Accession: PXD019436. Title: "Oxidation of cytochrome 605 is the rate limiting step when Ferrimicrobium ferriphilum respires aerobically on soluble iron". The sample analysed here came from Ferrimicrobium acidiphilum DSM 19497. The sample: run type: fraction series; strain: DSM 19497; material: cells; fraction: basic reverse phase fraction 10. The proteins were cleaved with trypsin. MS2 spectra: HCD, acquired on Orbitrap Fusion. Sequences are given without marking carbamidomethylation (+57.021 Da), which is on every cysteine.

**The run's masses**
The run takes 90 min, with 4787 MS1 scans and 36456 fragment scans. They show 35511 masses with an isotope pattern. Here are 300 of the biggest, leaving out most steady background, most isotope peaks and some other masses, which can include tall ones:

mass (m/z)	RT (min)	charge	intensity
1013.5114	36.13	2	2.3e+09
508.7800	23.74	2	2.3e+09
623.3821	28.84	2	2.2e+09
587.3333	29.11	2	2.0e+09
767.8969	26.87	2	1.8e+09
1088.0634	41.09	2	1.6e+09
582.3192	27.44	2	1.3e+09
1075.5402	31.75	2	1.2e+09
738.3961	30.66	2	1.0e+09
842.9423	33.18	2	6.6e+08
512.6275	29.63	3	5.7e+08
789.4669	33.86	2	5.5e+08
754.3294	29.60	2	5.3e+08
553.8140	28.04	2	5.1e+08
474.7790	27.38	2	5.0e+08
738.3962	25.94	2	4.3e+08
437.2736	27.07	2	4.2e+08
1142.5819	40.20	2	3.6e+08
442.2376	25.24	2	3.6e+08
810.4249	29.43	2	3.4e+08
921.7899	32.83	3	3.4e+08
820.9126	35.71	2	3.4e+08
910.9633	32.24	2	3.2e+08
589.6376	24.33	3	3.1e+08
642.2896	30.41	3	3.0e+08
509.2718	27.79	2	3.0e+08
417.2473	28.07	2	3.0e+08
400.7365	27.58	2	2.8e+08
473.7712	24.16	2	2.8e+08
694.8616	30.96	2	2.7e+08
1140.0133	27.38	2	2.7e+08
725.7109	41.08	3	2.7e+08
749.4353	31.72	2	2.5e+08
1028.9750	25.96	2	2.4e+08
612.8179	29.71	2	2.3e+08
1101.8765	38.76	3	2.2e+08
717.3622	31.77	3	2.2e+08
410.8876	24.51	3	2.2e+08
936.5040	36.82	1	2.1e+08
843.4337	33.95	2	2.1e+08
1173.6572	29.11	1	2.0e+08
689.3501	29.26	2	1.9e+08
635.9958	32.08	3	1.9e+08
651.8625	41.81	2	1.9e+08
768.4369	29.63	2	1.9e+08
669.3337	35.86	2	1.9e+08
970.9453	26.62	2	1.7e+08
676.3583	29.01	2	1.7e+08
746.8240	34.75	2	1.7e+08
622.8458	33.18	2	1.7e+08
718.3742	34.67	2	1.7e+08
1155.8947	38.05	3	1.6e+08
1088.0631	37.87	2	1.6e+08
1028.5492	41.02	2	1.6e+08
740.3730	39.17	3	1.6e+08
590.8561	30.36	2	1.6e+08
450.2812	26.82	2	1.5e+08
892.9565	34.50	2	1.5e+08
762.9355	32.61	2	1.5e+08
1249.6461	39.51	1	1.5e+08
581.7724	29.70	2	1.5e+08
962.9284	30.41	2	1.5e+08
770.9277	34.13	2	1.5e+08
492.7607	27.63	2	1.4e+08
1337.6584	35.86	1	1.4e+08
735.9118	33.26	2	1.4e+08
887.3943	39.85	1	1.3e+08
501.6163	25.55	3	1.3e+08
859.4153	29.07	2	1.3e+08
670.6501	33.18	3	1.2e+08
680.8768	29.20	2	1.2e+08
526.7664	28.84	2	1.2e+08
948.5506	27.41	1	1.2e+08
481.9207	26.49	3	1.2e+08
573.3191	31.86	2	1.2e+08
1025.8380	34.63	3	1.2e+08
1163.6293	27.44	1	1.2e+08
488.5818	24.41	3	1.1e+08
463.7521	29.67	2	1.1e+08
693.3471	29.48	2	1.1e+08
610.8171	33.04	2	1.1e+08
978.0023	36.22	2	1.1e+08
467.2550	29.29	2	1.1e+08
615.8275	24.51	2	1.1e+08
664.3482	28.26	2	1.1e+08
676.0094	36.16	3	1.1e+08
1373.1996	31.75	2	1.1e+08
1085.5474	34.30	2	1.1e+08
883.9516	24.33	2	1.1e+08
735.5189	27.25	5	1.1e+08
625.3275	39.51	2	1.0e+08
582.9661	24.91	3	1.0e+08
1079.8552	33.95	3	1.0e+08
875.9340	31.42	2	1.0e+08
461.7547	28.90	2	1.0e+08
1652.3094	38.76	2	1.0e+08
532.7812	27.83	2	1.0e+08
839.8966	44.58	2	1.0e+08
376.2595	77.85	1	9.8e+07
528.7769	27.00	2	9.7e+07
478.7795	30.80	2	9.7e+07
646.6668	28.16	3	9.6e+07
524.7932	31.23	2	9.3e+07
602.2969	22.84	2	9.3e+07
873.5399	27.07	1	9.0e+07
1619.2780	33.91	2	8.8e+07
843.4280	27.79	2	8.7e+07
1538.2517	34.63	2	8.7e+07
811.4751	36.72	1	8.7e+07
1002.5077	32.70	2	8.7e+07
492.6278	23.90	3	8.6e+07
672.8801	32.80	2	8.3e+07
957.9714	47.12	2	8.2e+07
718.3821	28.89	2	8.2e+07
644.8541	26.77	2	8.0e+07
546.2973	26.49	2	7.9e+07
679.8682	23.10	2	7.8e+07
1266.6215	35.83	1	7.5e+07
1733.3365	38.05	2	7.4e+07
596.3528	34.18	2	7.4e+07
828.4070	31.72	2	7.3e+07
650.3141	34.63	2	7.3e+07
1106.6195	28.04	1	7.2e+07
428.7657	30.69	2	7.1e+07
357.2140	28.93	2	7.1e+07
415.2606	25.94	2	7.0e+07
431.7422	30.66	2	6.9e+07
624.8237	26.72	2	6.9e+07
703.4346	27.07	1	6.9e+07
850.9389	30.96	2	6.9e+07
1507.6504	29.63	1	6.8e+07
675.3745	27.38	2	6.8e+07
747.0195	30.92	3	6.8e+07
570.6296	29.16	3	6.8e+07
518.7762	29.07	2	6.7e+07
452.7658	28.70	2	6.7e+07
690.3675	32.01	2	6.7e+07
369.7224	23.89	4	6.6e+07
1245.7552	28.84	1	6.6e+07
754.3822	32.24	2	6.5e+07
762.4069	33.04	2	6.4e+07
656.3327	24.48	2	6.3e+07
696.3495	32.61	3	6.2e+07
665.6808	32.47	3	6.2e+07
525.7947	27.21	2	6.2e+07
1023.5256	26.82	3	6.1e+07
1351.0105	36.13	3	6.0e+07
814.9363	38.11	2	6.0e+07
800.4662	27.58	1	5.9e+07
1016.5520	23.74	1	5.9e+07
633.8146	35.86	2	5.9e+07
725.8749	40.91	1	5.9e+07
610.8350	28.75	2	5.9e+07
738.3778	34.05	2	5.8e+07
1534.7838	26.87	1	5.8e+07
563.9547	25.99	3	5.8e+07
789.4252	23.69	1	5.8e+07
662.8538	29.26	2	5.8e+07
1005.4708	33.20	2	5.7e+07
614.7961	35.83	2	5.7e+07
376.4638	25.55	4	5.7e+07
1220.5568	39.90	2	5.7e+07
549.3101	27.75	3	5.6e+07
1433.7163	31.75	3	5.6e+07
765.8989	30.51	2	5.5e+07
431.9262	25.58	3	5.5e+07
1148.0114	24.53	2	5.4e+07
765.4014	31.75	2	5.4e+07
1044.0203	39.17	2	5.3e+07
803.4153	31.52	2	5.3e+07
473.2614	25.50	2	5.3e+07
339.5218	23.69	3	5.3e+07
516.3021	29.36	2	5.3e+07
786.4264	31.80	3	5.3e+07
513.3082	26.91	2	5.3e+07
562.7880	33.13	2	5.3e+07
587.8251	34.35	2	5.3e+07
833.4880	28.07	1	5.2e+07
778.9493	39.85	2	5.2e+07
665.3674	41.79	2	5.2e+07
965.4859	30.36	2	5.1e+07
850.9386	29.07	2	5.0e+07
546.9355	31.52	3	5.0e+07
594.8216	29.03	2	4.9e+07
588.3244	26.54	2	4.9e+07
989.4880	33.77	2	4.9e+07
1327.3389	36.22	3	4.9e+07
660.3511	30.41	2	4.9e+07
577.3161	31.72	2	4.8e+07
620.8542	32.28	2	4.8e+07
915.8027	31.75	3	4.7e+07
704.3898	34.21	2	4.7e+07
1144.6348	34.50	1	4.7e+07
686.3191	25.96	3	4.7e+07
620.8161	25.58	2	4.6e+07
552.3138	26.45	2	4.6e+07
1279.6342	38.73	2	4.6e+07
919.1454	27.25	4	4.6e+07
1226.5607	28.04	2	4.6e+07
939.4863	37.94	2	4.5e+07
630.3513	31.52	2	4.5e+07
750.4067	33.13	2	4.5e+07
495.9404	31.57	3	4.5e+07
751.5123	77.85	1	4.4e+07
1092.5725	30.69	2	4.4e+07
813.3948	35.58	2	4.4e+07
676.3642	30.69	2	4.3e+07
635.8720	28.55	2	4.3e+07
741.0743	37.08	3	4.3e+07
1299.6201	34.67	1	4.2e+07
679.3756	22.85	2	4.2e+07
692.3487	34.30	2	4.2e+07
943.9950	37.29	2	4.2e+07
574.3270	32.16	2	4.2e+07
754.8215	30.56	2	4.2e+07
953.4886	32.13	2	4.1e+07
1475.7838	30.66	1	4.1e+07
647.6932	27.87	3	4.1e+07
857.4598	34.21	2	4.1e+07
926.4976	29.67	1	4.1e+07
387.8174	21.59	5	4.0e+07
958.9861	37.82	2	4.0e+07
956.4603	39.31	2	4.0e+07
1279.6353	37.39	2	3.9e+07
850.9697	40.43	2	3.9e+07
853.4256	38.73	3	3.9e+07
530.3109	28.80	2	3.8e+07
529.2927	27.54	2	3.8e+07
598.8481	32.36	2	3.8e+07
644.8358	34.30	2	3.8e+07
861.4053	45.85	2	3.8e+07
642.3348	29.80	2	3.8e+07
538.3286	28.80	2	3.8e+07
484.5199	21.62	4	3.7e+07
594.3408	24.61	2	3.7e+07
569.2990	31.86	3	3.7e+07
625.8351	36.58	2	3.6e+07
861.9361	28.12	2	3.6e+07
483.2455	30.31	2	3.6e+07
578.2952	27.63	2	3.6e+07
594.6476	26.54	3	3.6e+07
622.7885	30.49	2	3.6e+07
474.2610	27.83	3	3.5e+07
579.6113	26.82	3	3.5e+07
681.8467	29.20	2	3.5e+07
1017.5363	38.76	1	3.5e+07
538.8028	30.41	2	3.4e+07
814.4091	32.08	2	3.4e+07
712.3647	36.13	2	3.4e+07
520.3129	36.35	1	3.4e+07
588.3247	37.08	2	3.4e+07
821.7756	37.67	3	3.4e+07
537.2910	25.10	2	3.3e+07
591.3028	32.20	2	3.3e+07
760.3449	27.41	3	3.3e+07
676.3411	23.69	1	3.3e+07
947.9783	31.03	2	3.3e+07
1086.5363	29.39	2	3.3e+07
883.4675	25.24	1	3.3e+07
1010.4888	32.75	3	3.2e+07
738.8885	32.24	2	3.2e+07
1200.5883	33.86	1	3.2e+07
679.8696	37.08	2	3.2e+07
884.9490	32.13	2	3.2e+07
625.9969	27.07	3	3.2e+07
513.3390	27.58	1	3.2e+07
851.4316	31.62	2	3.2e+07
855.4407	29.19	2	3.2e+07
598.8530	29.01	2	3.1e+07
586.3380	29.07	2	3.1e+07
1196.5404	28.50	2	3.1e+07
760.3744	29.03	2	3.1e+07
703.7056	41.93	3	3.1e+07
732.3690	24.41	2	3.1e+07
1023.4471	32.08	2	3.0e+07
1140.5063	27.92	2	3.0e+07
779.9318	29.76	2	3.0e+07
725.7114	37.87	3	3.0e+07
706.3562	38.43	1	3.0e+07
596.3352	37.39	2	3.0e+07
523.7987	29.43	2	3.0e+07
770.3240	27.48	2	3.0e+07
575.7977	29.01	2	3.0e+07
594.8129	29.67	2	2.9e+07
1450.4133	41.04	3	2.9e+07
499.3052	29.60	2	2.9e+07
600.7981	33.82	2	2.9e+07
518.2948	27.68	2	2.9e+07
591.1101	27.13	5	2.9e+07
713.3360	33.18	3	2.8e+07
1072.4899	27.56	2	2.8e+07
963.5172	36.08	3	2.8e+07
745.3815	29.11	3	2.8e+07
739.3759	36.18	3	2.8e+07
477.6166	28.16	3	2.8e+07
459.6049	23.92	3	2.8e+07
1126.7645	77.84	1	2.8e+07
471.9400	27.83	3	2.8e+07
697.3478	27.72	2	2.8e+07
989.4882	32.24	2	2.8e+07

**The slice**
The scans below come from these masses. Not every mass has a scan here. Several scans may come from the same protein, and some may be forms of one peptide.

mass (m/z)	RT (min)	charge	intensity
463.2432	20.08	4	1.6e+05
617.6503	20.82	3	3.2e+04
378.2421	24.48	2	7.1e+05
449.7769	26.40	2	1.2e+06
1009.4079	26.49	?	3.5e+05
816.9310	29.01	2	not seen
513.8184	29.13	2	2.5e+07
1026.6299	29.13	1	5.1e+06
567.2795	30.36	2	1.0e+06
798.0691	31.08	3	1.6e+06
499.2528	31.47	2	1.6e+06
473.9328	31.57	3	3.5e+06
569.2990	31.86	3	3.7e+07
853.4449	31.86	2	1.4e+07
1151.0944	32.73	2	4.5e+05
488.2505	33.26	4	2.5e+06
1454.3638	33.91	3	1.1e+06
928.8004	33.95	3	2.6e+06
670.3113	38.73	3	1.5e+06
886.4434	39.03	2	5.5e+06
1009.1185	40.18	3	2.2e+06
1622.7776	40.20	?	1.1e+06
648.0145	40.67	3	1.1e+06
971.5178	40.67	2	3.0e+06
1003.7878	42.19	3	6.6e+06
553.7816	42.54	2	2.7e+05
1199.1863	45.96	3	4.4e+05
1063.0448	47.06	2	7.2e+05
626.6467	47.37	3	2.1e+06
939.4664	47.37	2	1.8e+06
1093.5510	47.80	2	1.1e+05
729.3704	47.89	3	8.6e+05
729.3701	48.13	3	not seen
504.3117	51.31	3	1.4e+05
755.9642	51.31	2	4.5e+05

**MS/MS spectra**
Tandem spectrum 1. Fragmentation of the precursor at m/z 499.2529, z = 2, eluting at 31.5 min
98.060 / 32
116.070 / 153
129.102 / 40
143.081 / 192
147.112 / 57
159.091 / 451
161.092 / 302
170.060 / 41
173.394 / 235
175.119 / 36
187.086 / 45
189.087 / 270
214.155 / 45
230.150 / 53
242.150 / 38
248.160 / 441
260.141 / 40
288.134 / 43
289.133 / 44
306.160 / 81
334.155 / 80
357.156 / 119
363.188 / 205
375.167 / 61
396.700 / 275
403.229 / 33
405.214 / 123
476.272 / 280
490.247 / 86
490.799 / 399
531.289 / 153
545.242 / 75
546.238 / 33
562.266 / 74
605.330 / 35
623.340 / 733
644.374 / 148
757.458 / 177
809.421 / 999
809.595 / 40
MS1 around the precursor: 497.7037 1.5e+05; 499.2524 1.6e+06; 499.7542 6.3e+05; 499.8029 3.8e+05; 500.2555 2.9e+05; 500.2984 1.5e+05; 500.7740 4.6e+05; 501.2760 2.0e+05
Peptide candidates:
- STWFIDTK, 99%
Peak identities: 129.102 y1-H2O | 147.112 y1 | 159.091 W immonium | 161.092 a2 | 189.087 b2 | 230.150 y2-H2O | 248.160 y2 | 260.141 internal-TW-CO | 288.134 internal-TW | 306.160 internal-WF-CO | 334.155 internal-WF | 357.156 b3-H2O | 363.188 y3 | 375.167 b3 | 396.700 y6-NH3^2+ | 405.214 y6^2+ | 476.272 y4 | 490.247 p-H2O^2+ | 562.266 internal-WFID | 605.330 y5-H2O | 623.340 y5 | 809.421 y6

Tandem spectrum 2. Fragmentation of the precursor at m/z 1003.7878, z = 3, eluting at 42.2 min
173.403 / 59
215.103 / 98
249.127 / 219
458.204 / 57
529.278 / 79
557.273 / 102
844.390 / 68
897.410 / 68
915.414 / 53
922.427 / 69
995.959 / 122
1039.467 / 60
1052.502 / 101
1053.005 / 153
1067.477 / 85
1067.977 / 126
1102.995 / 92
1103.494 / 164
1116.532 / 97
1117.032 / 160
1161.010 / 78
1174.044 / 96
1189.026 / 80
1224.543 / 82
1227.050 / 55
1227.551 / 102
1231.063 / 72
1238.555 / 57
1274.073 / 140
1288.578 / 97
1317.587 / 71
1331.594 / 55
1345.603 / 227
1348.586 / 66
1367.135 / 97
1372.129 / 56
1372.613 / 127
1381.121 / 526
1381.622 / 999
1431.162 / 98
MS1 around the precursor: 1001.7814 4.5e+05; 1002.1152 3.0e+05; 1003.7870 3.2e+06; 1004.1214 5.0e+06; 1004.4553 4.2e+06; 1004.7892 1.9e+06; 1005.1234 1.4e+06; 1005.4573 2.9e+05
Peptide candidates:
- VDVGWSEAPEAHHWELFLQDNDGGAVM, 99%
Peak identities: 215.103 b2 | 249.127 y2 | 458.204 internal-DVGW | 529.278 a5 | 557.273 b5 | 844.390 b8 | 922.427 b16^2+ | 995.959 b17^2+ | 1052.502 b18^2+ | 1053.005 b18^2+ isotope | 1116.532 b19^2+ | 1117.032 b19^2+ isotope | 1174.044 b20^2+ | 1227.050 y22^2+ | 1227.551 y22^2+ isotope | 1231.063 b21^2+ | 1288.578 b22^2+ | 1345.603 b24^2+ | 1372.613 b25-NH3^2+ | 1381.121 b25^2+ | 1381.622 b25^2+ isotope

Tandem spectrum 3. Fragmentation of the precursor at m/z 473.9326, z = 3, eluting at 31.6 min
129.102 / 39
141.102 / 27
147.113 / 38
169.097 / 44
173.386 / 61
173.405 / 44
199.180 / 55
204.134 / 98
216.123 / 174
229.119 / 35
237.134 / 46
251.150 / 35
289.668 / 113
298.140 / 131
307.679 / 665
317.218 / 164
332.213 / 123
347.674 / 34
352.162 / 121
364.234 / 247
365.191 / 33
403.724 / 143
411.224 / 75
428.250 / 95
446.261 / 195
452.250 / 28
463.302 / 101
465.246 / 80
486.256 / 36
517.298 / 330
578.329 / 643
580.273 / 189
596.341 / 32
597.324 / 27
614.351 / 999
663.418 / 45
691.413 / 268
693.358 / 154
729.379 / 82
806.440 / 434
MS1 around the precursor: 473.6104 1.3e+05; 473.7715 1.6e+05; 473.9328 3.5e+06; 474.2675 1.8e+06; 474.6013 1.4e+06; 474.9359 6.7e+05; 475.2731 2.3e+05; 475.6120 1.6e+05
Peptide candidates:
- IIHVDIDPAELGK, 99%
Peak identities: 129.102 y1-H2O | 141.102 internal-PA-CO | 147.113 y1 | 169.097 internal-PA | 199.180 a2 | 204.134 y2 | 229.119 internal-DI | 237.134 internal-HV | 251.150 internal-IH | 289.668 b5^2+ | 298.140 internal-PAE | 307.679 y6^2+ | 317.218 y3 | 352.162 internal-HVD | 364.234 b3 | 365.191 y7^2+ | 403.724 b7^2+ | 411.224 internal-PAEL | 428.250 y4-H2O | 446.261 y4 | 452.250 b8^2+ | 463.302 b4 | 465.246 internal-IHVD | 517.298 y5 | 578.329 b5 | 596.341 y6-H2O | 597.324 y6-NH3 | 614.351 y6 | 663.418 a6 | 691.413 b6 | 729.379 y7 | 806.440 b7

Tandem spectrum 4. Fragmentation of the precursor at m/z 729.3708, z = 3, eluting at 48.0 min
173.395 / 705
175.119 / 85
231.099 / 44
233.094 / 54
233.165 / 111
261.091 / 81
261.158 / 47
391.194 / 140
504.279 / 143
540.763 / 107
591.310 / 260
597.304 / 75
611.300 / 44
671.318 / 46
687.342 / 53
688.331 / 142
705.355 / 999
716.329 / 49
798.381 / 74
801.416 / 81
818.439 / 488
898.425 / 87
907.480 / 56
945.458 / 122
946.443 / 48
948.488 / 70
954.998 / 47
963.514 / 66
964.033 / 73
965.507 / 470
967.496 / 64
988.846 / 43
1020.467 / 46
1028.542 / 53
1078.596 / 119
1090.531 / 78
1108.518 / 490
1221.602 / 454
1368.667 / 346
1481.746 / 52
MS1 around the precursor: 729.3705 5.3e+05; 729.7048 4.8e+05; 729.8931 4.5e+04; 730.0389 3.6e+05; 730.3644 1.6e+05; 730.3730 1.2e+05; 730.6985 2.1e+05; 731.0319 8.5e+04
Peptide candidates:
- MELLSHSFYLFINSLTDR, 99%
Peak identities: 175.119 y1 | 233.094 a2 | 233.165 internal-LF-CO | 261.091 b2 | 261.158 internal-LF | 391.194 y3 | 504.279 y4 | 591.310 y5 | 611.300 b10^2+ | 687.342 y6-H2O | 688.331 y6-NH3 | 705.355 y6 | 798.381 b7 | 801.416 y7-NH3 | 818.439 y7 | 945.458 b8 | 948.488 y8-NH3 | 954.998 y16-NH3^2+ | 963.514 y16^2+ | 965.507 y8 | 1078.596 y9 | 1108.518 b9 | 1221.602 b10 | 1368.667 b11 | 1481.746 b12

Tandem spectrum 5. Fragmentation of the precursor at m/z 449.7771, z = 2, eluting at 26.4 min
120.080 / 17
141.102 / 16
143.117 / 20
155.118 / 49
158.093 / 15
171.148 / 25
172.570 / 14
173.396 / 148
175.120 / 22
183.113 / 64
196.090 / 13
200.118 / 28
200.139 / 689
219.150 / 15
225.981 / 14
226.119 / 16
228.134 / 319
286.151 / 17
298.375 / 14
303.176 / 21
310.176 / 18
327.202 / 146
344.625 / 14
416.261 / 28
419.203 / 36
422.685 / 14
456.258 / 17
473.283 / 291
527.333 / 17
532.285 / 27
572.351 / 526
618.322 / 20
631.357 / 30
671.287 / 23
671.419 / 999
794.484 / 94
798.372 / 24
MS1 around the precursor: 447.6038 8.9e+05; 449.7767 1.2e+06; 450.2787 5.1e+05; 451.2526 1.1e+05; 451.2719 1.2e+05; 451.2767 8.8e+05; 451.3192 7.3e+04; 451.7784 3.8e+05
Peptide candidates:
- NIVVGLGAR, 99%
Peak identities: 158.093 y1-NH3 | 175.120 y1 | 200.139 a2 | 228.134 b2 | 286.151 y3-NH3 | 303.176 y3 | 310.176 b3-NH3 | 327.202 b3 | 416.261 y4 | 456.258 y5-NH3 | 473.283 y5 | 572.351 y6 | 671.419 y7

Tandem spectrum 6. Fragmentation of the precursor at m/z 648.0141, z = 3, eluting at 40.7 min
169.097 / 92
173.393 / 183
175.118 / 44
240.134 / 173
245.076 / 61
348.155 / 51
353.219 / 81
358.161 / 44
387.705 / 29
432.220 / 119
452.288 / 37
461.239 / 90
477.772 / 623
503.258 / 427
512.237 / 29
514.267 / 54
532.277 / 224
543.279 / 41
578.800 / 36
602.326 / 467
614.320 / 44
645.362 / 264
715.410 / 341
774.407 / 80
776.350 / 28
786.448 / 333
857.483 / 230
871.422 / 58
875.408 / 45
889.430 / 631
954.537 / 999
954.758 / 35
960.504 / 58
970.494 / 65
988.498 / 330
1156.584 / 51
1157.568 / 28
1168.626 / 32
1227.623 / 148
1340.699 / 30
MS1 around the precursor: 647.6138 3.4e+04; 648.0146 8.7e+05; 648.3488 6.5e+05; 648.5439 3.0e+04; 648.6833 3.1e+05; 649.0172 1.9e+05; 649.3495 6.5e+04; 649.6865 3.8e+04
Peptide candidates:
- PSYLAIEDVPAALVAQER, 99%
Peak identities: 169.097 internal-PA | 175.118 y1 | 240.134 internal-PAA | 245.076 internal-ED | 348.155 b3 | 353.219 internal-PAAL | 358.161 internal-IED | 432.220 y3 | 452.288 internal-PAALV | 461.239 b4 | 477.772 y9^2+ | 503.258 y4 | 514.267 b5-H2O | 532.277 b5 | 602.326 y5 | 645.362 b6 | 715.410 y6 | 774.407 b7 | 786.448 y7 | 857.483 y8 | 871.422 b8-H2O | 889.430 b8 | 954.537 y9 | 960.504 a9 | 970.494 b9-H2O | 988.498 b9 | 1156.584 b11 | 1168.626 y11 | 1227.623 b12 | 1340.699 b13

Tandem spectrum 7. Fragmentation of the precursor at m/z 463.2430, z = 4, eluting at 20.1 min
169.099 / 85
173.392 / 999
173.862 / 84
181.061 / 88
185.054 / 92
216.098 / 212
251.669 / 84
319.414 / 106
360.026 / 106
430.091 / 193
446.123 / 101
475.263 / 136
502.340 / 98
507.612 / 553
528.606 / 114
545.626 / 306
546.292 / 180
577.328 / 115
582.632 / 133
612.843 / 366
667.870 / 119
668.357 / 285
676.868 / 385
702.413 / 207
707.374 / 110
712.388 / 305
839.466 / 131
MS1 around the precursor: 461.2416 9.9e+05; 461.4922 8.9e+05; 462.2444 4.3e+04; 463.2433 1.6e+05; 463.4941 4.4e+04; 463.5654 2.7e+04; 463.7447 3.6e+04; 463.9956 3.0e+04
Peptide candidates:
- SQNPAQADKAHAEITLR, 99%
Peak identities: 169.099 internal-PA | 216.098 b2 | 251.669 y4^2+ | 475.263 y13^3+ | 502.340 y4 | 507.612 y14^3+ | 545.626 y15^3+ | 577.328 y10^2+ | 612.843 y11^2+ | 667.870 y12-H2O^2+ | 668.357 y12-NH3^2+ | 676.868 y12^2+ | 702.413 y6 | 712.388 y13^2+ | 839.466 y7

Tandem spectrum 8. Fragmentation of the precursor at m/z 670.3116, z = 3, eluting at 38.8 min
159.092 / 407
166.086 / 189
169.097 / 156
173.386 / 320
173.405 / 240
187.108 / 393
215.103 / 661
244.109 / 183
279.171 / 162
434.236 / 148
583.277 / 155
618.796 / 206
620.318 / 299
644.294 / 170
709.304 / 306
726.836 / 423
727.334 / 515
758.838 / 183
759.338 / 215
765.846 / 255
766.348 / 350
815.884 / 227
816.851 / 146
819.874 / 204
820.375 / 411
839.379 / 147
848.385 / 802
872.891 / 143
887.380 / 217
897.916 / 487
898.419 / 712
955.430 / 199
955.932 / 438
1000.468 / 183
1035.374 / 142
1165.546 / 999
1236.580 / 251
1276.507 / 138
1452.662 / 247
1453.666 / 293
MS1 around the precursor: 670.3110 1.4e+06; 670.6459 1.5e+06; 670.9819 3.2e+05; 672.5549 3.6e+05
Peptide candidates:
- VDVGWSEAPEAHHWELF, 99%
Peak identities: 159.092 W immonium | 166.086 y1 | 169.097 internal-AP | 187.108 a2 | 215.103 b2 | 244.109 internal-GW | 279.171 y2 | 583.277 y9^2+ | 618.796 y10^2+ | 726.836 y12^2+ | 727.334 y12^2+ isotope | 819.874 y13^2+ | 839.379 y14-H2O^2+ | 848.385 y14^2+ | 897.916 y15^2+ | 898.419 y15^2+ isotope | 955.430 y16^2+ | 955.932 y16^2+ isotope | 1165.546 y9 | 1236.580 y10 | 1452.662 y12 | 1453.666 y12 isotope

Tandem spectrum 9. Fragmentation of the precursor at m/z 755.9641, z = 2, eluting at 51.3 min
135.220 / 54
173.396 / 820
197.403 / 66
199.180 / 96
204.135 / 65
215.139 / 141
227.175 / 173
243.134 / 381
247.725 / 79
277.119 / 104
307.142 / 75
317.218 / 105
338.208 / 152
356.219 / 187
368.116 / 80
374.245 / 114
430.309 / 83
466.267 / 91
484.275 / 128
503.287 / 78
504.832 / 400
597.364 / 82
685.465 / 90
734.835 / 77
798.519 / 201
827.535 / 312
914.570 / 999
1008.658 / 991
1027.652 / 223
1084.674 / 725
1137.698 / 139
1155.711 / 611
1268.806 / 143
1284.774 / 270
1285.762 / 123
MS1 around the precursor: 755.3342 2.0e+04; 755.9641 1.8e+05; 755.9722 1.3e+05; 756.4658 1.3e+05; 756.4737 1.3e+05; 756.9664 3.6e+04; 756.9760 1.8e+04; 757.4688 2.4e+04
Peptide candidates:
- ELLAGLSAAAALLLGK, 99%
Peak identities: 199.180 internal-LL-CO | 204.135 y2 | 215.139 a2 | 227.175 internal-LL | 243.134 b2 | 317.218 y3 | 338.208 b3-H2O | 356.219 b3 | 430.309 y4 | 466.267 b5-H2O | 484.275 b5 | 597.364 b6 | 685.465 y7 | 827.535 y9 | 914.570 y10 | 1027.652 y11 | 1084.674 y12 | 1137.698 y13-H2O | 1155.711 y13 | 1268.806 y14

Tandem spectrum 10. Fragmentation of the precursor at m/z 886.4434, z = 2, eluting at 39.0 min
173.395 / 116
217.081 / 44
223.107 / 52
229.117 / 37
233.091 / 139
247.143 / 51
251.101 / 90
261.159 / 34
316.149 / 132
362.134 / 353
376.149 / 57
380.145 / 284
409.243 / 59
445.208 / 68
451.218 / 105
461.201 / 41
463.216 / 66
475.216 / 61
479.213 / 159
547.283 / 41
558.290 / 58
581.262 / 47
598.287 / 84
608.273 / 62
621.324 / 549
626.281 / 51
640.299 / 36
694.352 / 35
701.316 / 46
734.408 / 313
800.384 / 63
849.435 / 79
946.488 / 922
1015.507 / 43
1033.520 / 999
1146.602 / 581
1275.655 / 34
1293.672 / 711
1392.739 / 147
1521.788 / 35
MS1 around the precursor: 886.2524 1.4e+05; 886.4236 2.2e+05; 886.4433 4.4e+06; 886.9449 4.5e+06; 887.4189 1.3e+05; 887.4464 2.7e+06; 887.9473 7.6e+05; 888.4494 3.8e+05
Peptide candidates:
- YSEVFLSPDLPDYVK, 99%
Peak identities: 217.081 internal-SE | 223.107 a2 | 229.117 internal-EV | 233.091 b2-H2O | 247.143 internal-VF | 251.101 b2 | 261.159 internal-FL | 316.149 internal-SEV | 362.134 b3-H2O | 376.149 internal-PDY | 380.145 b3 | 409.243 y3 | 451.218 a4 | 461.201 b4-H2O | 463.216 internal-SEVF | 475.216 internal-PDYV | 479.213 b4 | 598.287 a5 | 608.273 b5-H2O | 621.324 y5 | 626.281 b5 | 701.316 internal-PDLPDY | 734.408 y6 | 849.435 y7 | 946.488 y8 | 1015.507 y9-H2O | 1033.520 y9 | 1146.602 y10 | 1275.655 y11-H2O | 1293.672 y11 | 1392.739 y12 | 1521.788 y13

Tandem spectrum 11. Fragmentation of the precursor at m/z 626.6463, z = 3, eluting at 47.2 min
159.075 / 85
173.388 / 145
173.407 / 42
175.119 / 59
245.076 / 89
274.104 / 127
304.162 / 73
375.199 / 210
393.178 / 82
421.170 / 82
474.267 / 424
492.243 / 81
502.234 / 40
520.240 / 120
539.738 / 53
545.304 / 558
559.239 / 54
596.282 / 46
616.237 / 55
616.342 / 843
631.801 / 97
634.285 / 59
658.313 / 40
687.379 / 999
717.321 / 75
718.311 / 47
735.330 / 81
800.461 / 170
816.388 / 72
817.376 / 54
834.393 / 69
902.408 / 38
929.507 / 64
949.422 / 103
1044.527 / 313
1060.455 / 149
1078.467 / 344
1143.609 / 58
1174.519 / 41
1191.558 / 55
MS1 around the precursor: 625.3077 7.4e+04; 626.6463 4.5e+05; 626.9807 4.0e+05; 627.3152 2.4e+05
Peptide candidates:
- SADFVNTVN[Deamidated]EIAAAVAER, 99%
Peak identities: 159.075 b2 | 175.119 y1 | 245.076 internal-N[Deamidated]E | 274.104 b3 | 304.162 y2 | 375.199 y3 | 393.178 a4 | 421.170 b4 | 474.267 y4 | 492.243 a5 | 502.234 b5-H2O | 520.240 b5 | 545.304 y5 | 616.342 y6 | 634.285 b6 | 687.379 y7 | 717.321 b7-H2O | 735.330 b7 | 800.461 y8 | 816.388 b8-H2O | 817.376 b8-NH3 | 834.393 b8 | 929.507 y9 | 949.422 b9 | 1044.527 y10 | 1060.455 b10-H2O | 1078.467 b10 | 1143.609 y11 | 1174.519 b11-NH3 | 1191.558 b11

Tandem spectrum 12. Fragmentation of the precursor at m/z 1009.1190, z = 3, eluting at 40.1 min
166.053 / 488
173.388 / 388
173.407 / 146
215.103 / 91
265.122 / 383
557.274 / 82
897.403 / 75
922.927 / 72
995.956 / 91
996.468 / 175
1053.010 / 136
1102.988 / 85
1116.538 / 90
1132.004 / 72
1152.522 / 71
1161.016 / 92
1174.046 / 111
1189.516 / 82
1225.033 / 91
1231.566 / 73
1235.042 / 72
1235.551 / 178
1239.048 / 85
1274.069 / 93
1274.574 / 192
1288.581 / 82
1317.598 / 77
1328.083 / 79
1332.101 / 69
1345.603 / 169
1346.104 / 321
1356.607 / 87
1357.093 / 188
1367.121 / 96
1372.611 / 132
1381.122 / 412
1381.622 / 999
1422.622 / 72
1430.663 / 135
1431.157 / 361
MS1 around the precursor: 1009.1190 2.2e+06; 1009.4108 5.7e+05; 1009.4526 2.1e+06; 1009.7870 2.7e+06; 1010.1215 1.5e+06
Relative to scan 2, the neutral mass is about 15.99 Da heavier. Shared peaks include scan 2's b2, b5, b17^2+, b19^2+, b20^2+, b22^2+, b24^2+ and b25^2+. Shifted by that mass, divided by the ion's charge: that scan's y2 to 265.122, y22^2+ to 1235.042.
Peptide candidates:
- VDVGWSEAPEAHHWELFLQDNDGGAVM[Oxidation], 90%
Peak identities: 166.053 y1 | 215.103 b2 | 265.122 y2 | 557.274 b5 | 995.956 b17^2+ | 1116.538 b19^2+ | 1174.046 b20^2+ | 1235.042 y22^2+ | 1235.551 y22^2+ isotope | 1288.581 b22^2+ | 1328.083 y23^2+ | 1345.603 b24^2+ | 1346.104 b24^2+ isotope | 1356.607 y24^2+ | 1372.611 b25-NH3^2+ | 1381.122 b25^2+ | 1381.622 b25^2+ isotope | 1430.663 b26^2+ | 1431.157 b26^2+ isotope

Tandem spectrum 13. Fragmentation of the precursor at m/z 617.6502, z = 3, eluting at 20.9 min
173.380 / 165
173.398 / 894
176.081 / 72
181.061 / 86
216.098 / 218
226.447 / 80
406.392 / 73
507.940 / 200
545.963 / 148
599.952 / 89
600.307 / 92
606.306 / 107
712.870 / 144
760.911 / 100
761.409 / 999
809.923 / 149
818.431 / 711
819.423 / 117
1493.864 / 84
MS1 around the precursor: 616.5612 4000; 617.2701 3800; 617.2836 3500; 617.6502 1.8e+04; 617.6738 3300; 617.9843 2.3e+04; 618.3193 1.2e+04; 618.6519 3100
Peptide candidates:
- SQNPAQ[Deamidated]ADKAHAEITLR, 45%
Peak identities: 216.098 b2 | 507.940 y14^3+ | 712.870 y13^2+ | 761.409 y14^2+ | 809.923 y15-NH3^2+ | 818.431 y15^2+

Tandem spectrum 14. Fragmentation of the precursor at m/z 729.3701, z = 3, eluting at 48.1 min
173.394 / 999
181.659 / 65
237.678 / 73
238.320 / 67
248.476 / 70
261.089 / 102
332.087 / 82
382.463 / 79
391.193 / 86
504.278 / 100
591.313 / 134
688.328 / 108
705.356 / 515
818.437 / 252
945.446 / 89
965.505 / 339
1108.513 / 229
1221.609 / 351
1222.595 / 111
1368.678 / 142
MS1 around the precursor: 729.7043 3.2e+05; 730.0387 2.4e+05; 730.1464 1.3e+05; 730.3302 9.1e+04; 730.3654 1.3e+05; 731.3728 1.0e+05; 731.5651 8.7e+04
The same precursor as scan 4 and at about the same time. Shared peaks include scan 4's b10, b11, y3, y4, y5, y6, y7 and y8.
Peptide candidates:
- MELLSHSFYLFINSLTDR, 99%
Peak identities: 261.089 b2 | 391.193 y3 | 504.278 y4 | 591.313 y5 | 688.328 y6-NH3 | 705.356 y6 | 818.437 y7 | 945.446 b8 | 965.505 y8 | 1108.513 b9 | 1221.609 b10 | 1368.678 b11

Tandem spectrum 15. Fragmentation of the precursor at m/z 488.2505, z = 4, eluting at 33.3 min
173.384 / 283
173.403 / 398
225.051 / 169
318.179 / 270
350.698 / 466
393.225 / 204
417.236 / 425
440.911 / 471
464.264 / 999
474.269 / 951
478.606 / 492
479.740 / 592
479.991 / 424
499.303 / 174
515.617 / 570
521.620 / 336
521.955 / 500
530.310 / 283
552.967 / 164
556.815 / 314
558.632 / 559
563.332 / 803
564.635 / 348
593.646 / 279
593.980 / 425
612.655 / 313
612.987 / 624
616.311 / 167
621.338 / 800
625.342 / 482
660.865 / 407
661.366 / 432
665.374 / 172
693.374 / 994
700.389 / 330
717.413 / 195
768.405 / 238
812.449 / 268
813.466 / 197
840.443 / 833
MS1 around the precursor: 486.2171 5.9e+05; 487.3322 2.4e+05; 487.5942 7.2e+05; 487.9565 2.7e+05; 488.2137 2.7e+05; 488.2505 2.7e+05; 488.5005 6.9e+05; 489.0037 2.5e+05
Peptide candidates:
- NGSEELAHDLALHVAFAR, 99%
Peak identities: 350.698 y6^2+ | 393.225 y3 | 417.236 y11^3+ | 440.911 y12^3+ | 464.264 y4 | 478.606 y13^3+ | 499.303 y9^2+ | 521.620 y14^3+ | 521.955 y14^3+ isotope | 556.815 y10^2+ | 563.332 y5 | 564.635 y15^3+ | 593.646 y16^3+ | 593.980 y16^3+ isotope | 612.655 y17^3+ | 612.987 y17^3+ isotope | 625.342 y11^2+ | 660.865 y12^2+ | 661.366 y12^2+ isotope | 700.389 y6 | 717.413 y13^2+ | 813.466 y7

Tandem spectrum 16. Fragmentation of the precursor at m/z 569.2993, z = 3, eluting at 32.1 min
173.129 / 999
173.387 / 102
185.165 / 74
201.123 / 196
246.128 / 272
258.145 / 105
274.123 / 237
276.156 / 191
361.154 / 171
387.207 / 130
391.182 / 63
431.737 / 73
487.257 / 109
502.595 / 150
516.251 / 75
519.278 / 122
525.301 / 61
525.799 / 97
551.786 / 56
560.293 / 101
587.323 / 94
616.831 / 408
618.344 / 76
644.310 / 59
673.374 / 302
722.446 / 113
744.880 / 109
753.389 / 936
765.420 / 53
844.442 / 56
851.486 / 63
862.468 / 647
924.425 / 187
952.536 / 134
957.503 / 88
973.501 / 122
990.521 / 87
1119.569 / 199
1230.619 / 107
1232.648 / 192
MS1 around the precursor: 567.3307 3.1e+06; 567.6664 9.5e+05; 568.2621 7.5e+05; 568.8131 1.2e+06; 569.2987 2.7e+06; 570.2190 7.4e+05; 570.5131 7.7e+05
Peptide candidates:
- SICLLEQPFVKDEK, 99%
Peak identities: 173.129 a2 | 201.123 b2 | 246.128 internal-IC-CO | 258.145 y2-H2O | 274.123 internal-IC | 276.156 y2 | 361.154 b3 | 387.207 internal-ICL | 391.182 y3 | 431.737 y7^2+ | 487.257 y8-NH3^2+ | 502.595 y12^3+ | 516.251 internal-CLLE | 519.278 y4 | 560.293 y9^2+ | 587.323 b5 | 616.831 y10^2+ | 618.344 y5 | 673.374 y11^2+ | 744.880 y12-NH3^2+ | 753.389 y12^2+ | 765.420 y6 | 862.468 y7 | 973.501 y8-NH3 | 990.521 y8 | 1119.569 y9 | 1232.648 y10

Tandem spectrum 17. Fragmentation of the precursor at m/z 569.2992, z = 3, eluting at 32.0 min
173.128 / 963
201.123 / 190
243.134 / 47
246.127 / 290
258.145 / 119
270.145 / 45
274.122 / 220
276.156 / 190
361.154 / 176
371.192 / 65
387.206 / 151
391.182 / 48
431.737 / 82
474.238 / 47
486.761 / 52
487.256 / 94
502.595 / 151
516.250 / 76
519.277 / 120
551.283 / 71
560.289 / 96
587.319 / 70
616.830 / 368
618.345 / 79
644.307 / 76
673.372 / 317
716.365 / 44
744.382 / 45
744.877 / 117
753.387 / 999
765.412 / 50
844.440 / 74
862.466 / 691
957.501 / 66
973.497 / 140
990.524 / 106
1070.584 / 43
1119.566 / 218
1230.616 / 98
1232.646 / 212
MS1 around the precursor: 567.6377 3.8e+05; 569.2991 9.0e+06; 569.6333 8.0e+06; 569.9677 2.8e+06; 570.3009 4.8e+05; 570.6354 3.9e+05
The same precursor as scan 16 and at about the same time. Recurring here: scan 16's y8, y9, y9^2+, y10, y10^2+, y11^2+, y12^2+ and y12^3+.
Peptide candidates:
- SICLLEQPFVKDEK, 99%
Peak identities: 173.128 a2 | 201.123 b2 | 243.134 internal-LE | 246.127 internal-IC-CO | 258.145 y2-H2O | 274.122 internal-IC | 276.156 y2 | 361.154 b3 | 371.192 internal-LEQ | 387.206 internal-ICL | 391.182 y3 | 431.737 y7^2+ | 474.238 b4 | 486.761 y8-H2O^2+ | 487.256 y8-NH3^2+ | 502.595 y12^3+ | 516.250 internal-CLLE | 519.277 y4 | 551.283 y9-H2O^2+ | 560.289 y9^2+ | 587.319 b5 | 616.830 y10^2+ | 618.345 y5 | 673.372 y11^2+ | 716.365 b6 | 744.382 y12-H2O^2+ | 744.877 y12-NH3^2+ | 753.387 y12^2+ | 765.412 y6 | 862.466 y7 | 973.497 y8-NH3 | 990.524 y8 | 1119.566 y9 | 1232.646 y10

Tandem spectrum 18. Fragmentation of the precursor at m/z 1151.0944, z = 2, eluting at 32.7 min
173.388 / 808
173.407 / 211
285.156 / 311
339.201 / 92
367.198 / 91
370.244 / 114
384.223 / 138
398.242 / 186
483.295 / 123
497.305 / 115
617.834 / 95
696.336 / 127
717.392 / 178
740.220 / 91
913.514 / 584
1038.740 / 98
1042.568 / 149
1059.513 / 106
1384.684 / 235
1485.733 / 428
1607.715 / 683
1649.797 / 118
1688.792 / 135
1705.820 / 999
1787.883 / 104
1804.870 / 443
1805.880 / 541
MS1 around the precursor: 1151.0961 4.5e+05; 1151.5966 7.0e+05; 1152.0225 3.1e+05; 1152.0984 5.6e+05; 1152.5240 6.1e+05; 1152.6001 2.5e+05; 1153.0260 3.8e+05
Peptide candidates:
- LGNIVVGYTNNNEPVTAEQLR, 90%
Peak identities: 285.156 b3 | 370.244 a4 | 384.223 internal-GNIV | 398.242 b4 | 497.305 b5 | 717.392 y6 | 913.514 y8 | 1384.684 y12 | 1485.733 b14 | 1688.792 y15-NH3 | 1705.820 y15 | 1804.870 y16 | 1805.880 y16 isotope

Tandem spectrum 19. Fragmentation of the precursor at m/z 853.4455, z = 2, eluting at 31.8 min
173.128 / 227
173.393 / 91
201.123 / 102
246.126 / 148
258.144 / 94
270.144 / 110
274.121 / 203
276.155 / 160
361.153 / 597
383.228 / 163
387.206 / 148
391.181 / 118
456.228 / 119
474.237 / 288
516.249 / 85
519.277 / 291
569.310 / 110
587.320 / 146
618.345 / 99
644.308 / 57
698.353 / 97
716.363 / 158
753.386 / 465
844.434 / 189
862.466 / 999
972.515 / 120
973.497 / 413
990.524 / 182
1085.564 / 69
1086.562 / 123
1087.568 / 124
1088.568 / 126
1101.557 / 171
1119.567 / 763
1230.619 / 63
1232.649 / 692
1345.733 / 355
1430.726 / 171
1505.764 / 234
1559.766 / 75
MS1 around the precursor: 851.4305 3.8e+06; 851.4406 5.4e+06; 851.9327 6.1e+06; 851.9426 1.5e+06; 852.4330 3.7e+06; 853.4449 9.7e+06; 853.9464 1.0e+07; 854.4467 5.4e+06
The same neutral mass as scan 16, at another charge and at about the same time. Recurring here: that scan's y3, y4, y5, y7, y8, y9, y10 and y12^2+.
Peptide candidates:
- SICLLEQPFVKDEK, 99%
Peak identities: 173.128 a2 | 201.123 b2 | 246.126 internal-IC-CO | 258.144 y2-H2O | 274.121 internal-IC | 276.155 y2 | 361.153 b3 | 387.206 internal-ICL | 391.181 y3 | 456.228 b4-H2O | 474.237 b4 | 516.249 internal-CLLE | 519.277 y4 | 569.310 b5-H2O | 587.320 b5 | 618.345 y5 | 698.353 b6-H2O | 716.363 b6 | 753.386 y12^2+ | 862.466 y7 | 972.515 y8-H2O | 973.497 y8-NH3 | 990.524 y8 | 1101.557 y9-H2O | 1119.567 y9 | 1232.649 y10 | 1345.733 y11 | 1430.726 b12 | 1505.764 y12 | 1559.766 b13

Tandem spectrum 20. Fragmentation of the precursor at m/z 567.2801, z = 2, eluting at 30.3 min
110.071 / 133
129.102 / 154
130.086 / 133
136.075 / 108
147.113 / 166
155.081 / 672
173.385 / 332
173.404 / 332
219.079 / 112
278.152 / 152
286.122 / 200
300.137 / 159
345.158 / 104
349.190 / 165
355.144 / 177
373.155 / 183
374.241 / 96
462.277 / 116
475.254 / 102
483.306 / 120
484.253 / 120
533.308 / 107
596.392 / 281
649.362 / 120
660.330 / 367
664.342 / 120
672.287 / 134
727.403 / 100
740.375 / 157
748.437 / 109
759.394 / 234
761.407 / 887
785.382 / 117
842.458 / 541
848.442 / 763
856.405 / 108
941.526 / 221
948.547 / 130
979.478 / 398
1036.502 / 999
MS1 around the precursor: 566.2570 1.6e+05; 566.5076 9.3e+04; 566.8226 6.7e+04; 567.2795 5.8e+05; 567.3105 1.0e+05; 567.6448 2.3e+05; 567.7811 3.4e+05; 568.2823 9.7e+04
Peptide candidates:
- PGMSPMAIAMK, 99%
Peak identities: 129.102 y1-H2O | 130.086 y1-NH3 | 147.113 y1 | 155.081 b2 | 219.079 internal-MS | 278.152 y2 | 286.122 b3 | 300.137 internal-PMA | 345.158 a4 | 349.190 y3 | 355.144 b4-H2O | 373.155 b4 | 462.277 y4 | 533.308 y5 | 664.342 y6 | 672.287 b7 | 761.407 y7 | 785.382 b8 | 848.442 y8 | 856.405 b9 | 979.478 y9 | 1036.502 y10

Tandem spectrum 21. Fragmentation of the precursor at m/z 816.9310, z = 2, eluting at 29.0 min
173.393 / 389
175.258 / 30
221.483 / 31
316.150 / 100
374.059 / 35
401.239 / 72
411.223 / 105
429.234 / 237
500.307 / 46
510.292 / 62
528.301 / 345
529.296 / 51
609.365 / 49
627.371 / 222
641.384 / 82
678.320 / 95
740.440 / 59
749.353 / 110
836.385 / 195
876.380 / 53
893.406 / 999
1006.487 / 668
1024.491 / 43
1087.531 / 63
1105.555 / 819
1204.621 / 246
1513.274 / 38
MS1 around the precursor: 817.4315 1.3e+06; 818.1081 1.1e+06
Peptide candidates:
- VDTLVVIGSANSSNTR, 99%
Peak identities: 316.150 b3 | 401.239 a4 | 411.223 b4-H2O | 429.234 b4 | 500.307 a5 | 510.292 b5-H2O | 528.301 b5 | 609.365 b6-H2O | 627.371 b6 | 678.320 y6 | 749.353 y7 | 836.385 y8 | 876.380 y9-NH3 | 893.406 y9 | 1006.487 y10 | 1105.555 y11 | 1204.621 y12

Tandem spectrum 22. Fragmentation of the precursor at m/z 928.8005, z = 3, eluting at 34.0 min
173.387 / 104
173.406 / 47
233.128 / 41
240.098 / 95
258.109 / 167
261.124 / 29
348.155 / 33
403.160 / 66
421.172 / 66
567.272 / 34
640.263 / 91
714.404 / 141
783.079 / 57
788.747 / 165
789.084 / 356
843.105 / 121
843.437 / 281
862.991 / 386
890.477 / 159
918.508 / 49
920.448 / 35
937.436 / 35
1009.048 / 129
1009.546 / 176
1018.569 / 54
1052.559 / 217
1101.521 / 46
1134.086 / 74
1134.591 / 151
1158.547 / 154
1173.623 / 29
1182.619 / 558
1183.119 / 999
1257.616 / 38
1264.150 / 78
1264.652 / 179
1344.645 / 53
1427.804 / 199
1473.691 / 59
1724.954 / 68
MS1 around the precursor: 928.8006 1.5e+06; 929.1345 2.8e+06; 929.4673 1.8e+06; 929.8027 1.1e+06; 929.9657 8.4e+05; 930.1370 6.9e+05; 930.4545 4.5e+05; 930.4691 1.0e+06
Peptide candidates:
- EQYPYSYEPSLPGAAIKPQYVVER, 90%
Peak identities: 233.128 internal-YP-CO | 240.098 b2-H2O | 258.109 b2 | 261.124 internal-YP | 348.155 internal-PYS | 403.160 b3-H2O | 421.172 b3 | 640.263 internal-PYSYE | 714.404 y13^2+ | 788.747 y21^3+ | 789.084 y21^3+ isotope | 843.105 y22^3+ | 843.437 y22^3+ isotope | 862.991 y16^2+ | 890.477 y7 | 918.508 y17-H2O^2+ | 1009.048 y18^2+ | 1009.546 y18^2+ isotope | 1018.569 y8 | 1052.559 y19^2+ | 1134.086 y20^2+ | 1134.591 y20^2+ isotope | 1173.623 y21-H2O^2+ | 1182.619 y21^2+ | 1183.119 y21^2+ isotope | 1264.150 y22^2+ | 1264.652 y22^2+ isotope | 1427.804 y13

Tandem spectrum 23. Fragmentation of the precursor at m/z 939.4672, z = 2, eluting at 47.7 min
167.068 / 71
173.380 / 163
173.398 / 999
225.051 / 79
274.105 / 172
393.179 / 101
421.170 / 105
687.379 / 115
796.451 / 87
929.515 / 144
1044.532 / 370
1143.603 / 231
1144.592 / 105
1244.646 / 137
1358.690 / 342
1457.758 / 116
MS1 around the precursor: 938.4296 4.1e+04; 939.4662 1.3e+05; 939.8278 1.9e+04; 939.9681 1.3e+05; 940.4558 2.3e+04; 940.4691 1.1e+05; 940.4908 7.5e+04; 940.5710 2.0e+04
Same neutral mass as scan 11, in a different charge state and at about the same time. The peaks in common include scan 11's b3, b4, y7, y9, y10 and y11.
Peptide candidates:
- SADFVNTVN[Deamidated]EIAAAVAER, 90%
Peak identities: 274.105 b3 | 393.179 a4 | 421.170 b4 | 687.379 y7 | 929.515 y9 | 1044.532 y10 | 1143.603 y11 | 1244.646 y12 | 1358.690 y13 | 1457.758 y14

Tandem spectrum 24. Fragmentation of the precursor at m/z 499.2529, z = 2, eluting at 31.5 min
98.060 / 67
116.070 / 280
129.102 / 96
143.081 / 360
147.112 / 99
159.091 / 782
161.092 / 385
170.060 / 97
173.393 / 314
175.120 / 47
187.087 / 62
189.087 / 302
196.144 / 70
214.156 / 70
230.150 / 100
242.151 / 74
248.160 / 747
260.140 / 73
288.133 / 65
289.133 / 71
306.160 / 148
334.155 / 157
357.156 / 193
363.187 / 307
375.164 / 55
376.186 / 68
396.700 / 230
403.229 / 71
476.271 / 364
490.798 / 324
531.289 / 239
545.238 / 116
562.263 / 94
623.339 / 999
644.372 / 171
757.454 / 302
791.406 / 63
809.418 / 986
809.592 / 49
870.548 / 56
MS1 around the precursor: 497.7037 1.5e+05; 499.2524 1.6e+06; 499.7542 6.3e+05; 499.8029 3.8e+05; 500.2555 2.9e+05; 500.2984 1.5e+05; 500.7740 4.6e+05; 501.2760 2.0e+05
Same precursor as scan 1 and at about the same time. Recurring here: that scan's b2, b3, y1, y2, y3, y4, y5 and y6.
Peptide candidates:
- STWFIDTK, 99%
Peak identities: 129.102 y1-H2O | 147.112 y1 | 159.091 W immonium | 161.092 a2 | 189.087 b2 | 230.150 y2-H2O | 248.160 y2 | 260.140 internal-TW-CO | 288.133 internal-TW | 306.160 internal-WF-CO | 334.155 internal-WF | 357.156 b3-H2O | 363.187 y3 | 375.164 b3 | 376.186 internal-FID | 396.700 y6-NH3^2+ | 476.271 y4 | 562.263 internal-WFID | 623.339 y5 | 791.406 y6-H2O | 809.418 y6

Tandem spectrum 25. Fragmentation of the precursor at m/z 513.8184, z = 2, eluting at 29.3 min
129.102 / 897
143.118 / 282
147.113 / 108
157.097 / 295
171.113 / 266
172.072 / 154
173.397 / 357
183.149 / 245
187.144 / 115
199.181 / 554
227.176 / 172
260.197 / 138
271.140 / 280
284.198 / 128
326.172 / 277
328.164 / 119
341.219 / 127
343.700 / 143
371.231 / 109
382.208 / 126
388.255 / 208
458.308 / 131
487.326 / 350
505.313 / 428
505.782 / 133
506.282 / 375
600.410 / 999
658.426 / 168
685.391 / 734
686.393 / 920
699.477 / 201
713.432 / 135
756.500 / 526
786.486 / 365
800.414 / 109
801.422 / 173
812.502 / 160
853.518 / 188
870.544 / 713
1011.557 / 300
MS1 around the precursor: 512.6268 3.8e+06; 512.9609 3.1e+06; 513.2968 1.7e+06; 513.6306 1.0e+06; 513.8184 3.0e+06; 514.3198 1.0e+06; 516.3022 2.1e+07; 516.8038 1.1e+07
Peptide candidates:
- GVNGVLVQLK, 99%
Peak identities: 129.102 a2 | 147.113 y1 | 157.097 b2 | 172.072 internal-NG | 260.197 y2 | 271.140 b3 | 328.164 b4 | 341.219 internal-LVQ | 371.231 y3-NH3 | 388.255 y3 | 487.326 y4 | 505.313 p-NH3^2+ | 600.410 y5 | 699.477 y6 | 756.500 y7 | 853.518 y8-NH3 | 870.544 y8

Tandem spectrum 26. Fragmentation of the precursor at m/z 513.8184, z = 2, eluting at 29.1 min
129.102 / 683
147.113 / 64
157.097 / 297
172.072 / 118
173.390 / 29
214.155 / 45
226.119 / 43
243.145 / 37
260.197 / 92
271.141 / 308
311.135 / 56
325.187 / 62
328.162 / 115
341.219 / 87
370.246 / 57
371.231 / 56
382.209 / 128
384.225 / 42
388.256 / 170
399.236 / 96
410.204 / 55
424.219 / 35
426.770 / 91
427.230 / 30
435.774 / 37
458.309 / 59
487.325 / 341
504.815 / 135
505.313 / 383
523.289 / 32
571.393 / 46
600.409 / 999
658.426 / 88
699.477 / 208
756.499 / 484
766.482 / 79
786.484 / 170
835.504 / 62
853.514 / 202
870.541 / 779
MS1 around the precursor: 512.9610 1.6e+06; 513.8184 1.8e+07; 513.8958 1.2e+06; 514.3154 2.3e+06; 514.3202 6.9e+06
Same precursor as scan 25 and at about the same time. Shared peaks include scan 25's y1, y2, y3, y4, y5, y6, y7 and y8.
Peptide candidates:
- GVNGVLVQLK, 99%
Peak identities: 129.102 a2 | 147.113 y1 | 157.097 b2 | 172.072 internal-NG | 243.145 a3 | 260.197 y2 | 271.141 b3 | 311.135 b4-NH3 | 328.162 b4 | 341.219 internal-LVQ | 370.246 y3-H2O | 371.231 y3-NH3 | 384.225 internal-NGVL | 388.256 y3 | 399.236 a5 | 410.204 b5-NH3 | 427.230 b5 | 435.774 y8^2+ | 487.325 y4 | 504.815 p-H2O^2+ | 523.289 b6-NH3 | 600.409 y5 | 699.477 y6 | 756.499 y7 | 853.514 y8-NH3 | 870.541 y8

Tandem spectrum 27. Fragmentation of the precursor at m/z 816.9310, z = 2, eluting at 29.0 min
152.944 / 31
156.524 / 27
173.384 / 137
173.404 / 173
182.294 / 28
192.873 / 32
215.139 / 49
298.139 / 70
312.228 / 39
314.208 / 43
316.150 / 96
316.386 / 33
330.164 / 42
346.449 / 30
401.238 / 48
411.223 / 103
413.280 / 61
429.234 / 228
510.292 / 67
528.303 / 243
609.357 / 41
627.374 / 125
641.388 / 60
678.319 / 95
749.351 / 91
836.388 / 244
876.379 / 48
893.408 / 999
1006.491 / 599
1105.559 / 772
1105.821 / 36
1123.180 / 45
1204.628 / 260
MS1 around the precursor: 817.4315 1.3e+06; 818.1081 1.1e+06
The same precursor as scan 21 and at about the same time. Shared peaks include scan 21's b6, y6, y7, y8, y9, y10, y11 and y12.
Peptide candidates:
- VDTLVVIGSANSSNTR, 99%
Peak identities: 215.139 internal-TL | 298.139 b3-H2O | 312.228 internal-LVV | 314.208 internal-TLV | 316.150 b3 | 330.164 internal-DTL | 401.238 a4 | 411.223 b4-H2O | 429.234 b4 | 510.292 b5-H2O | 528.303 b5 | 609.357 b6-H2O | 627.374 b6 | 678.319 y6 | 749.351 y7 | 836.388 y8 | 876.379 y9-NH3 | 893.408 y9 | 1006.491 y10 | 1105.559 y11 | 1204.628 y12

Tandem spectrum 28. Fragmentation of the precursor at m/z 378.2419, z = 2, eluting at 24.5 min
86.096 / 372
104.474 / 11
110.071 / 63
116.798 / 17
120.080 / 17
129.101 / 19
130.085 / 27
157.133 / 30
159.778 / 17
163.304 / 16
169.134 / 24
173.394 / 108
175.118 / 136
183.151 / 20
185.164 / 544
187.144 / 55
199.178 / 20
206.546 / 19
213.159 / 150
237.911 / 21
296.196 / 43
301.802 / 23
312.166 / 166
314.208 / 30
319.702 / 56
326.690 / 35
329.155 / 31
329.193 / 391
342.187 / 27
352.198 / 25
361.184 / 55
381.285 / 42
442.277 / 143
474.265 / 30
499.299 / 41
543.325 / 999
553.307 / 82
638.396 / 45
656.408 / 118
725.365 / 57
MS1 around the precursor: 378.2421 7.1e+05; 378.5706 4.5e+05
Peptide candidates: no reliable match

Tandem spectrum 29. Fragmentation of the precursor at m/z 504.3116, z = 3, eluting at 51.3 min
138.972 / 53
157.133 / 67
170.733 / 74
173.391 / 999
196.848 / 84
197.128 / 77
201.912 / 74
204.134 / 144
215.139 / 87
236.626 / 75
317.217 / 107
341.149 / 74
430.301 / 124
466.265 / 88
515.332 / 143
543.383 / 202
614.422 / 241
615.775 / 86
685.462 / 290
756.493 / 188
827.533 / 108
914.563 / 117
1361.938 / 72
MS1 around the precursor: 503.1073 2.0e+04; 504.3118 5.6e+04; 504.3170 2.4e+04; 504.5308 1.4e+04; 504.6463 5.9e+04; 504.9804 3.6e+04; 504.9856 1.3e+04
The same neutral mass as scan 9, at another charge and at about the same time. The peaks in common include scan 9's y2, y3, y4, y7, y9 and y10.
Peptide candidates:
- ELLAGLSAAAALLLGK, 99%
Peak identities: 204.134 y2 | 215.139 a2 | 317.217 y3 | 430.301 y4 | 466.265 b5-H2O | 543.383 y5 | 614.422 y6 | 685.462 y7 | 756.493 y8 | 827.533 y9 | 914.563 y10

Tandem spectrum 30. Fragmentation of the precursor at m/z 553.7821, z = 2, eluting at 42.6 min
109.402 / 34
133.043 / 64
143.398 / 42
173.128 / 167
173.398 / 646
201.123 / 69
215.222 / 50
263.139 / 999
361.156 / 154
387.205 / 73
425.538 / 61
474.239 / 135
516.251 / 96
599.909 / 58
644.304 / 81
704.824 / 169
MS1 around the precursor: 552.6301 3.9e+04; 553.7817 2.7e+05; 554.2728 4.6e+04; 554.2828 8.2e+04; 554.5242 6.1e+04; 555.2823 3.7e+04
Relative to scan 17, the neutral mass is about 599.33 Da lighter. Recurring here: that scan's b2, b3 and b4. Shifted by that mass: scan 17's y7 to 263.139 (y2 here).
Peptide candidates:
- SICLLEQPF, 99%
Peak identities: 133.043 C(cam) immonium | 173.128 a2 | 201.123 b2 | 263.139 y2 | 361.156 b3 | 387.205 internal-ICL | 474.239 b4 | 516.251 internal-CLLE

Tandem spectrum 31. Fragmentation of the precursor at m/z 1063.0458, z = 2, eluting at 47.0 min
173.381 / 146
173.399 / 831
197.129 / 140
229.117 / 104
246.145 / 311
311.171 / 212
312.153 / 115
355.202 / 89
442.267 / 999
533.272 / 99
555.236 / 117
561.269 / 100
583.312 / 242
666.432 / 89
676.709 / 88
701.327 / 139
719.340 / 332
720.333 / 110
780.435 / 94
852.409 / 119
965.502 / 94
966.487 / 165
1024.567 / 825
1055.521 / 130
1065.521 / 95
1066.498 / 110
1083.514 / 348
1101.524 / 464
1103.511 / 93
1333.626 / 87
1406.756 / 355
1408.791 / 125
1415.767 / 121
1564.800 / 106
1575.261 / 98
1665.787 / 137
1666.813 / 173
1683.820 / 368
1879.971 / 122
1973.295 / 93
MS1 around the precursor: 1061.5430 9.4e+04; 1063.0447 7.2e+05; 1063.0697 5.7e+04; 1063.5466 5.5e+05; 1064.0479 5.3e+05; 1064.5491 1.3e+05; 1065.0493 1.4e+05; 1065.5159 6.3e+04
Peptide candidates:
- GDFQIGTPEGVPLGSDIPVNL, 90%
Peak identities: 197.129 internal-VP | 229.117 y2-NH3 | 246.145 y2 | 311.171 internal-PVN | 442.267 y4 | 533.272 a5 | 561.269 b5 | 583.312 internal-PLGSDI | 701.327 b7-H2O | 719.340 b7 | 1024.567 y10 | 1083.514 b11-H2O | 1101.524 b11 | 1406.756 y14 | 1564.800 y16 | 1666.813 b17-NH3 | 1683.820 b17 | 1879.971 b19

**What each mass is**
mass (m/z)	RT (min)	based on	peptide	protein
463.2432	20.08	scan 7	SQNPAQADKAHAEITLR	hpf
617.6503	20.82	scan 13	SQNPAQ[Deamidated]ADKAHAEITLR (only a guess)	hpf, if the peptide is right
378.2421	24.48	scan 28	unknown	-
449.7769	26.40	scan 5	NIVVGLGAR	fhs
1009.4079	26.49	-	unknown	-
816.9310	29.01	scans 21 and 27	VDTLVVIGSANSSNTR	ispH
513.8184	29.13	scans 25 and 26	GVNGVLVQLK	tsf
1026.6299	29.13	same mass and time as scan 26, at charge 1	GVNGVLVQLK	tsf
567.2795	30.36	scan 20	PGMSPMAIAMK	Uncharacterized protein (A0A0D8FYK0)
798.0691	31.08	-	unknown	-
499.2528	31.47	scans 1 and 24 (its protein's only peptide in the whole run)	STWFIDTK	pyrE (rests on one peptide)
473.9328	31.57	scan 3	IIHVDIDPAELGK	ilvB1
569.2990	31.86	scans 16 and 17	SICLLEQPFVKDEK	tsf
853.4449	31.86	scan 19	SICLLEQPFVKDEK	tsf
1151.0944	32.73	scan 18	LGNIVVGYTNNNEPVTAEQLR	fhs
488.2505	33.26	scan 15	NGSEELAHDLALHVAFAR	tsf
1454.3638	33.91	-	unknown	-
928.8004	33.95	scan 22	EQYPYSYEPSLPGAAIKPQYVVER	ilvB1
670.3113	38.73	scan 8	VDVGWSEAPEAHHWELF	Uncharacterized protein (A0A0D8FYK0)
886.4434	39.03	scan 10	YSEVFLSPDLPDYVK	ilvB1
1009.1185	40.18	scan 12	VDVGWSEAPEAHHWELFLQDNDGGAVM[Oxidation]	Uncharacterized protein (A0A0D8FYK0)
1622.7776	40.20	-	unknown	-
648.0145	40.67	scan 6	PSYLAIEDVPAALVAQER	tsf
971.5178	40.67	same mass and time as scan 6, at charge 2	PSYLAIEDVPAALVAQER	tsf
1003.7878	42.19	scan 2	VDVGWSEAPEAHHWELFLQDNDGGAVM	Uncharacterized protein (A0A0D8FYK0)
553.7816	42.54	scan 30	SICLLEQPF	tsf
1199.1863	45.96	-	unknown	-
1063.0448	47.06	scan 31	GDFQIGTPEGVPLGSDIPVNL	Uncharacterized protein (A0A0D8FYK0)
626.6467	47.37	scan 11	SADFVNTVN[Deamidated]EIAAAVAER	tsf
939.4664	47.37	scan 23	SADFVNTVN[Deamidated]EIAAAVAER	tsf
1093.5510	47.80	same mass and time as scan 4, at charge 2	MELLSHSFYLFINSLTDR	hpf
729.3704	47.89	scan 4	MELLSHSFYLFINSLTDR	hpf
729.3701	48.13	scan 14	MELLSHSFYLFINSLTDR	hpf
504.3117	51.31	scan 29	ELLAGLSAAAALLLGK	ispH
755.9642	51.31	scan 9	ELLAGLSAAAALLLGK	ispH

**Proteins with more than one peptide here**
- Scans 2, 8, 12, 20 and 31: 4 peptides of Uncharacterized protein (FEAC_01460, A0A0D8FYK0). These scans cover residues 4-41 and 55-75 of its 134 residues.
- Scans 3, 10 and 22: 3 peptides of Acetolactate synthase (ilvB1, A0A0D8FW45). These scans cover residues 296-308, 350-373 and 486-500 of its 568 residues.
- Scans 4, 7 and 14: 2 peptides of Ribosome hibernation promoting factor (hpf, A0A0D8FUW9). These scans cover residues 44-60 and 142-159 of its 183 residues. Scan 13 may belong here too.
- Scans 5 and 18: 2 peptides of Formate--tetrahydrofolate ligase (fhs, A0A0D8FUQ0). These scans cover residues 176-184 and 219-239 of its 563 residues.
- Scans 6, 11, 15, 16, 17, 19, 23, 25, 26 and 30: 6 peptides of Elongation factor Ts (tsf, A0A0D8FVW0). These scans cover residues 87-104, 154-199 and 230-243 of its 265 residues.
- Scans 9, 21, 27 and 29: 2 peptides of 4-hydroxy-3-methylbut-2-enyl diphosphate reductase (ispH, A0A0D8FRX4). These scans cover residues 213-228 and 305-320 of its 352 residues.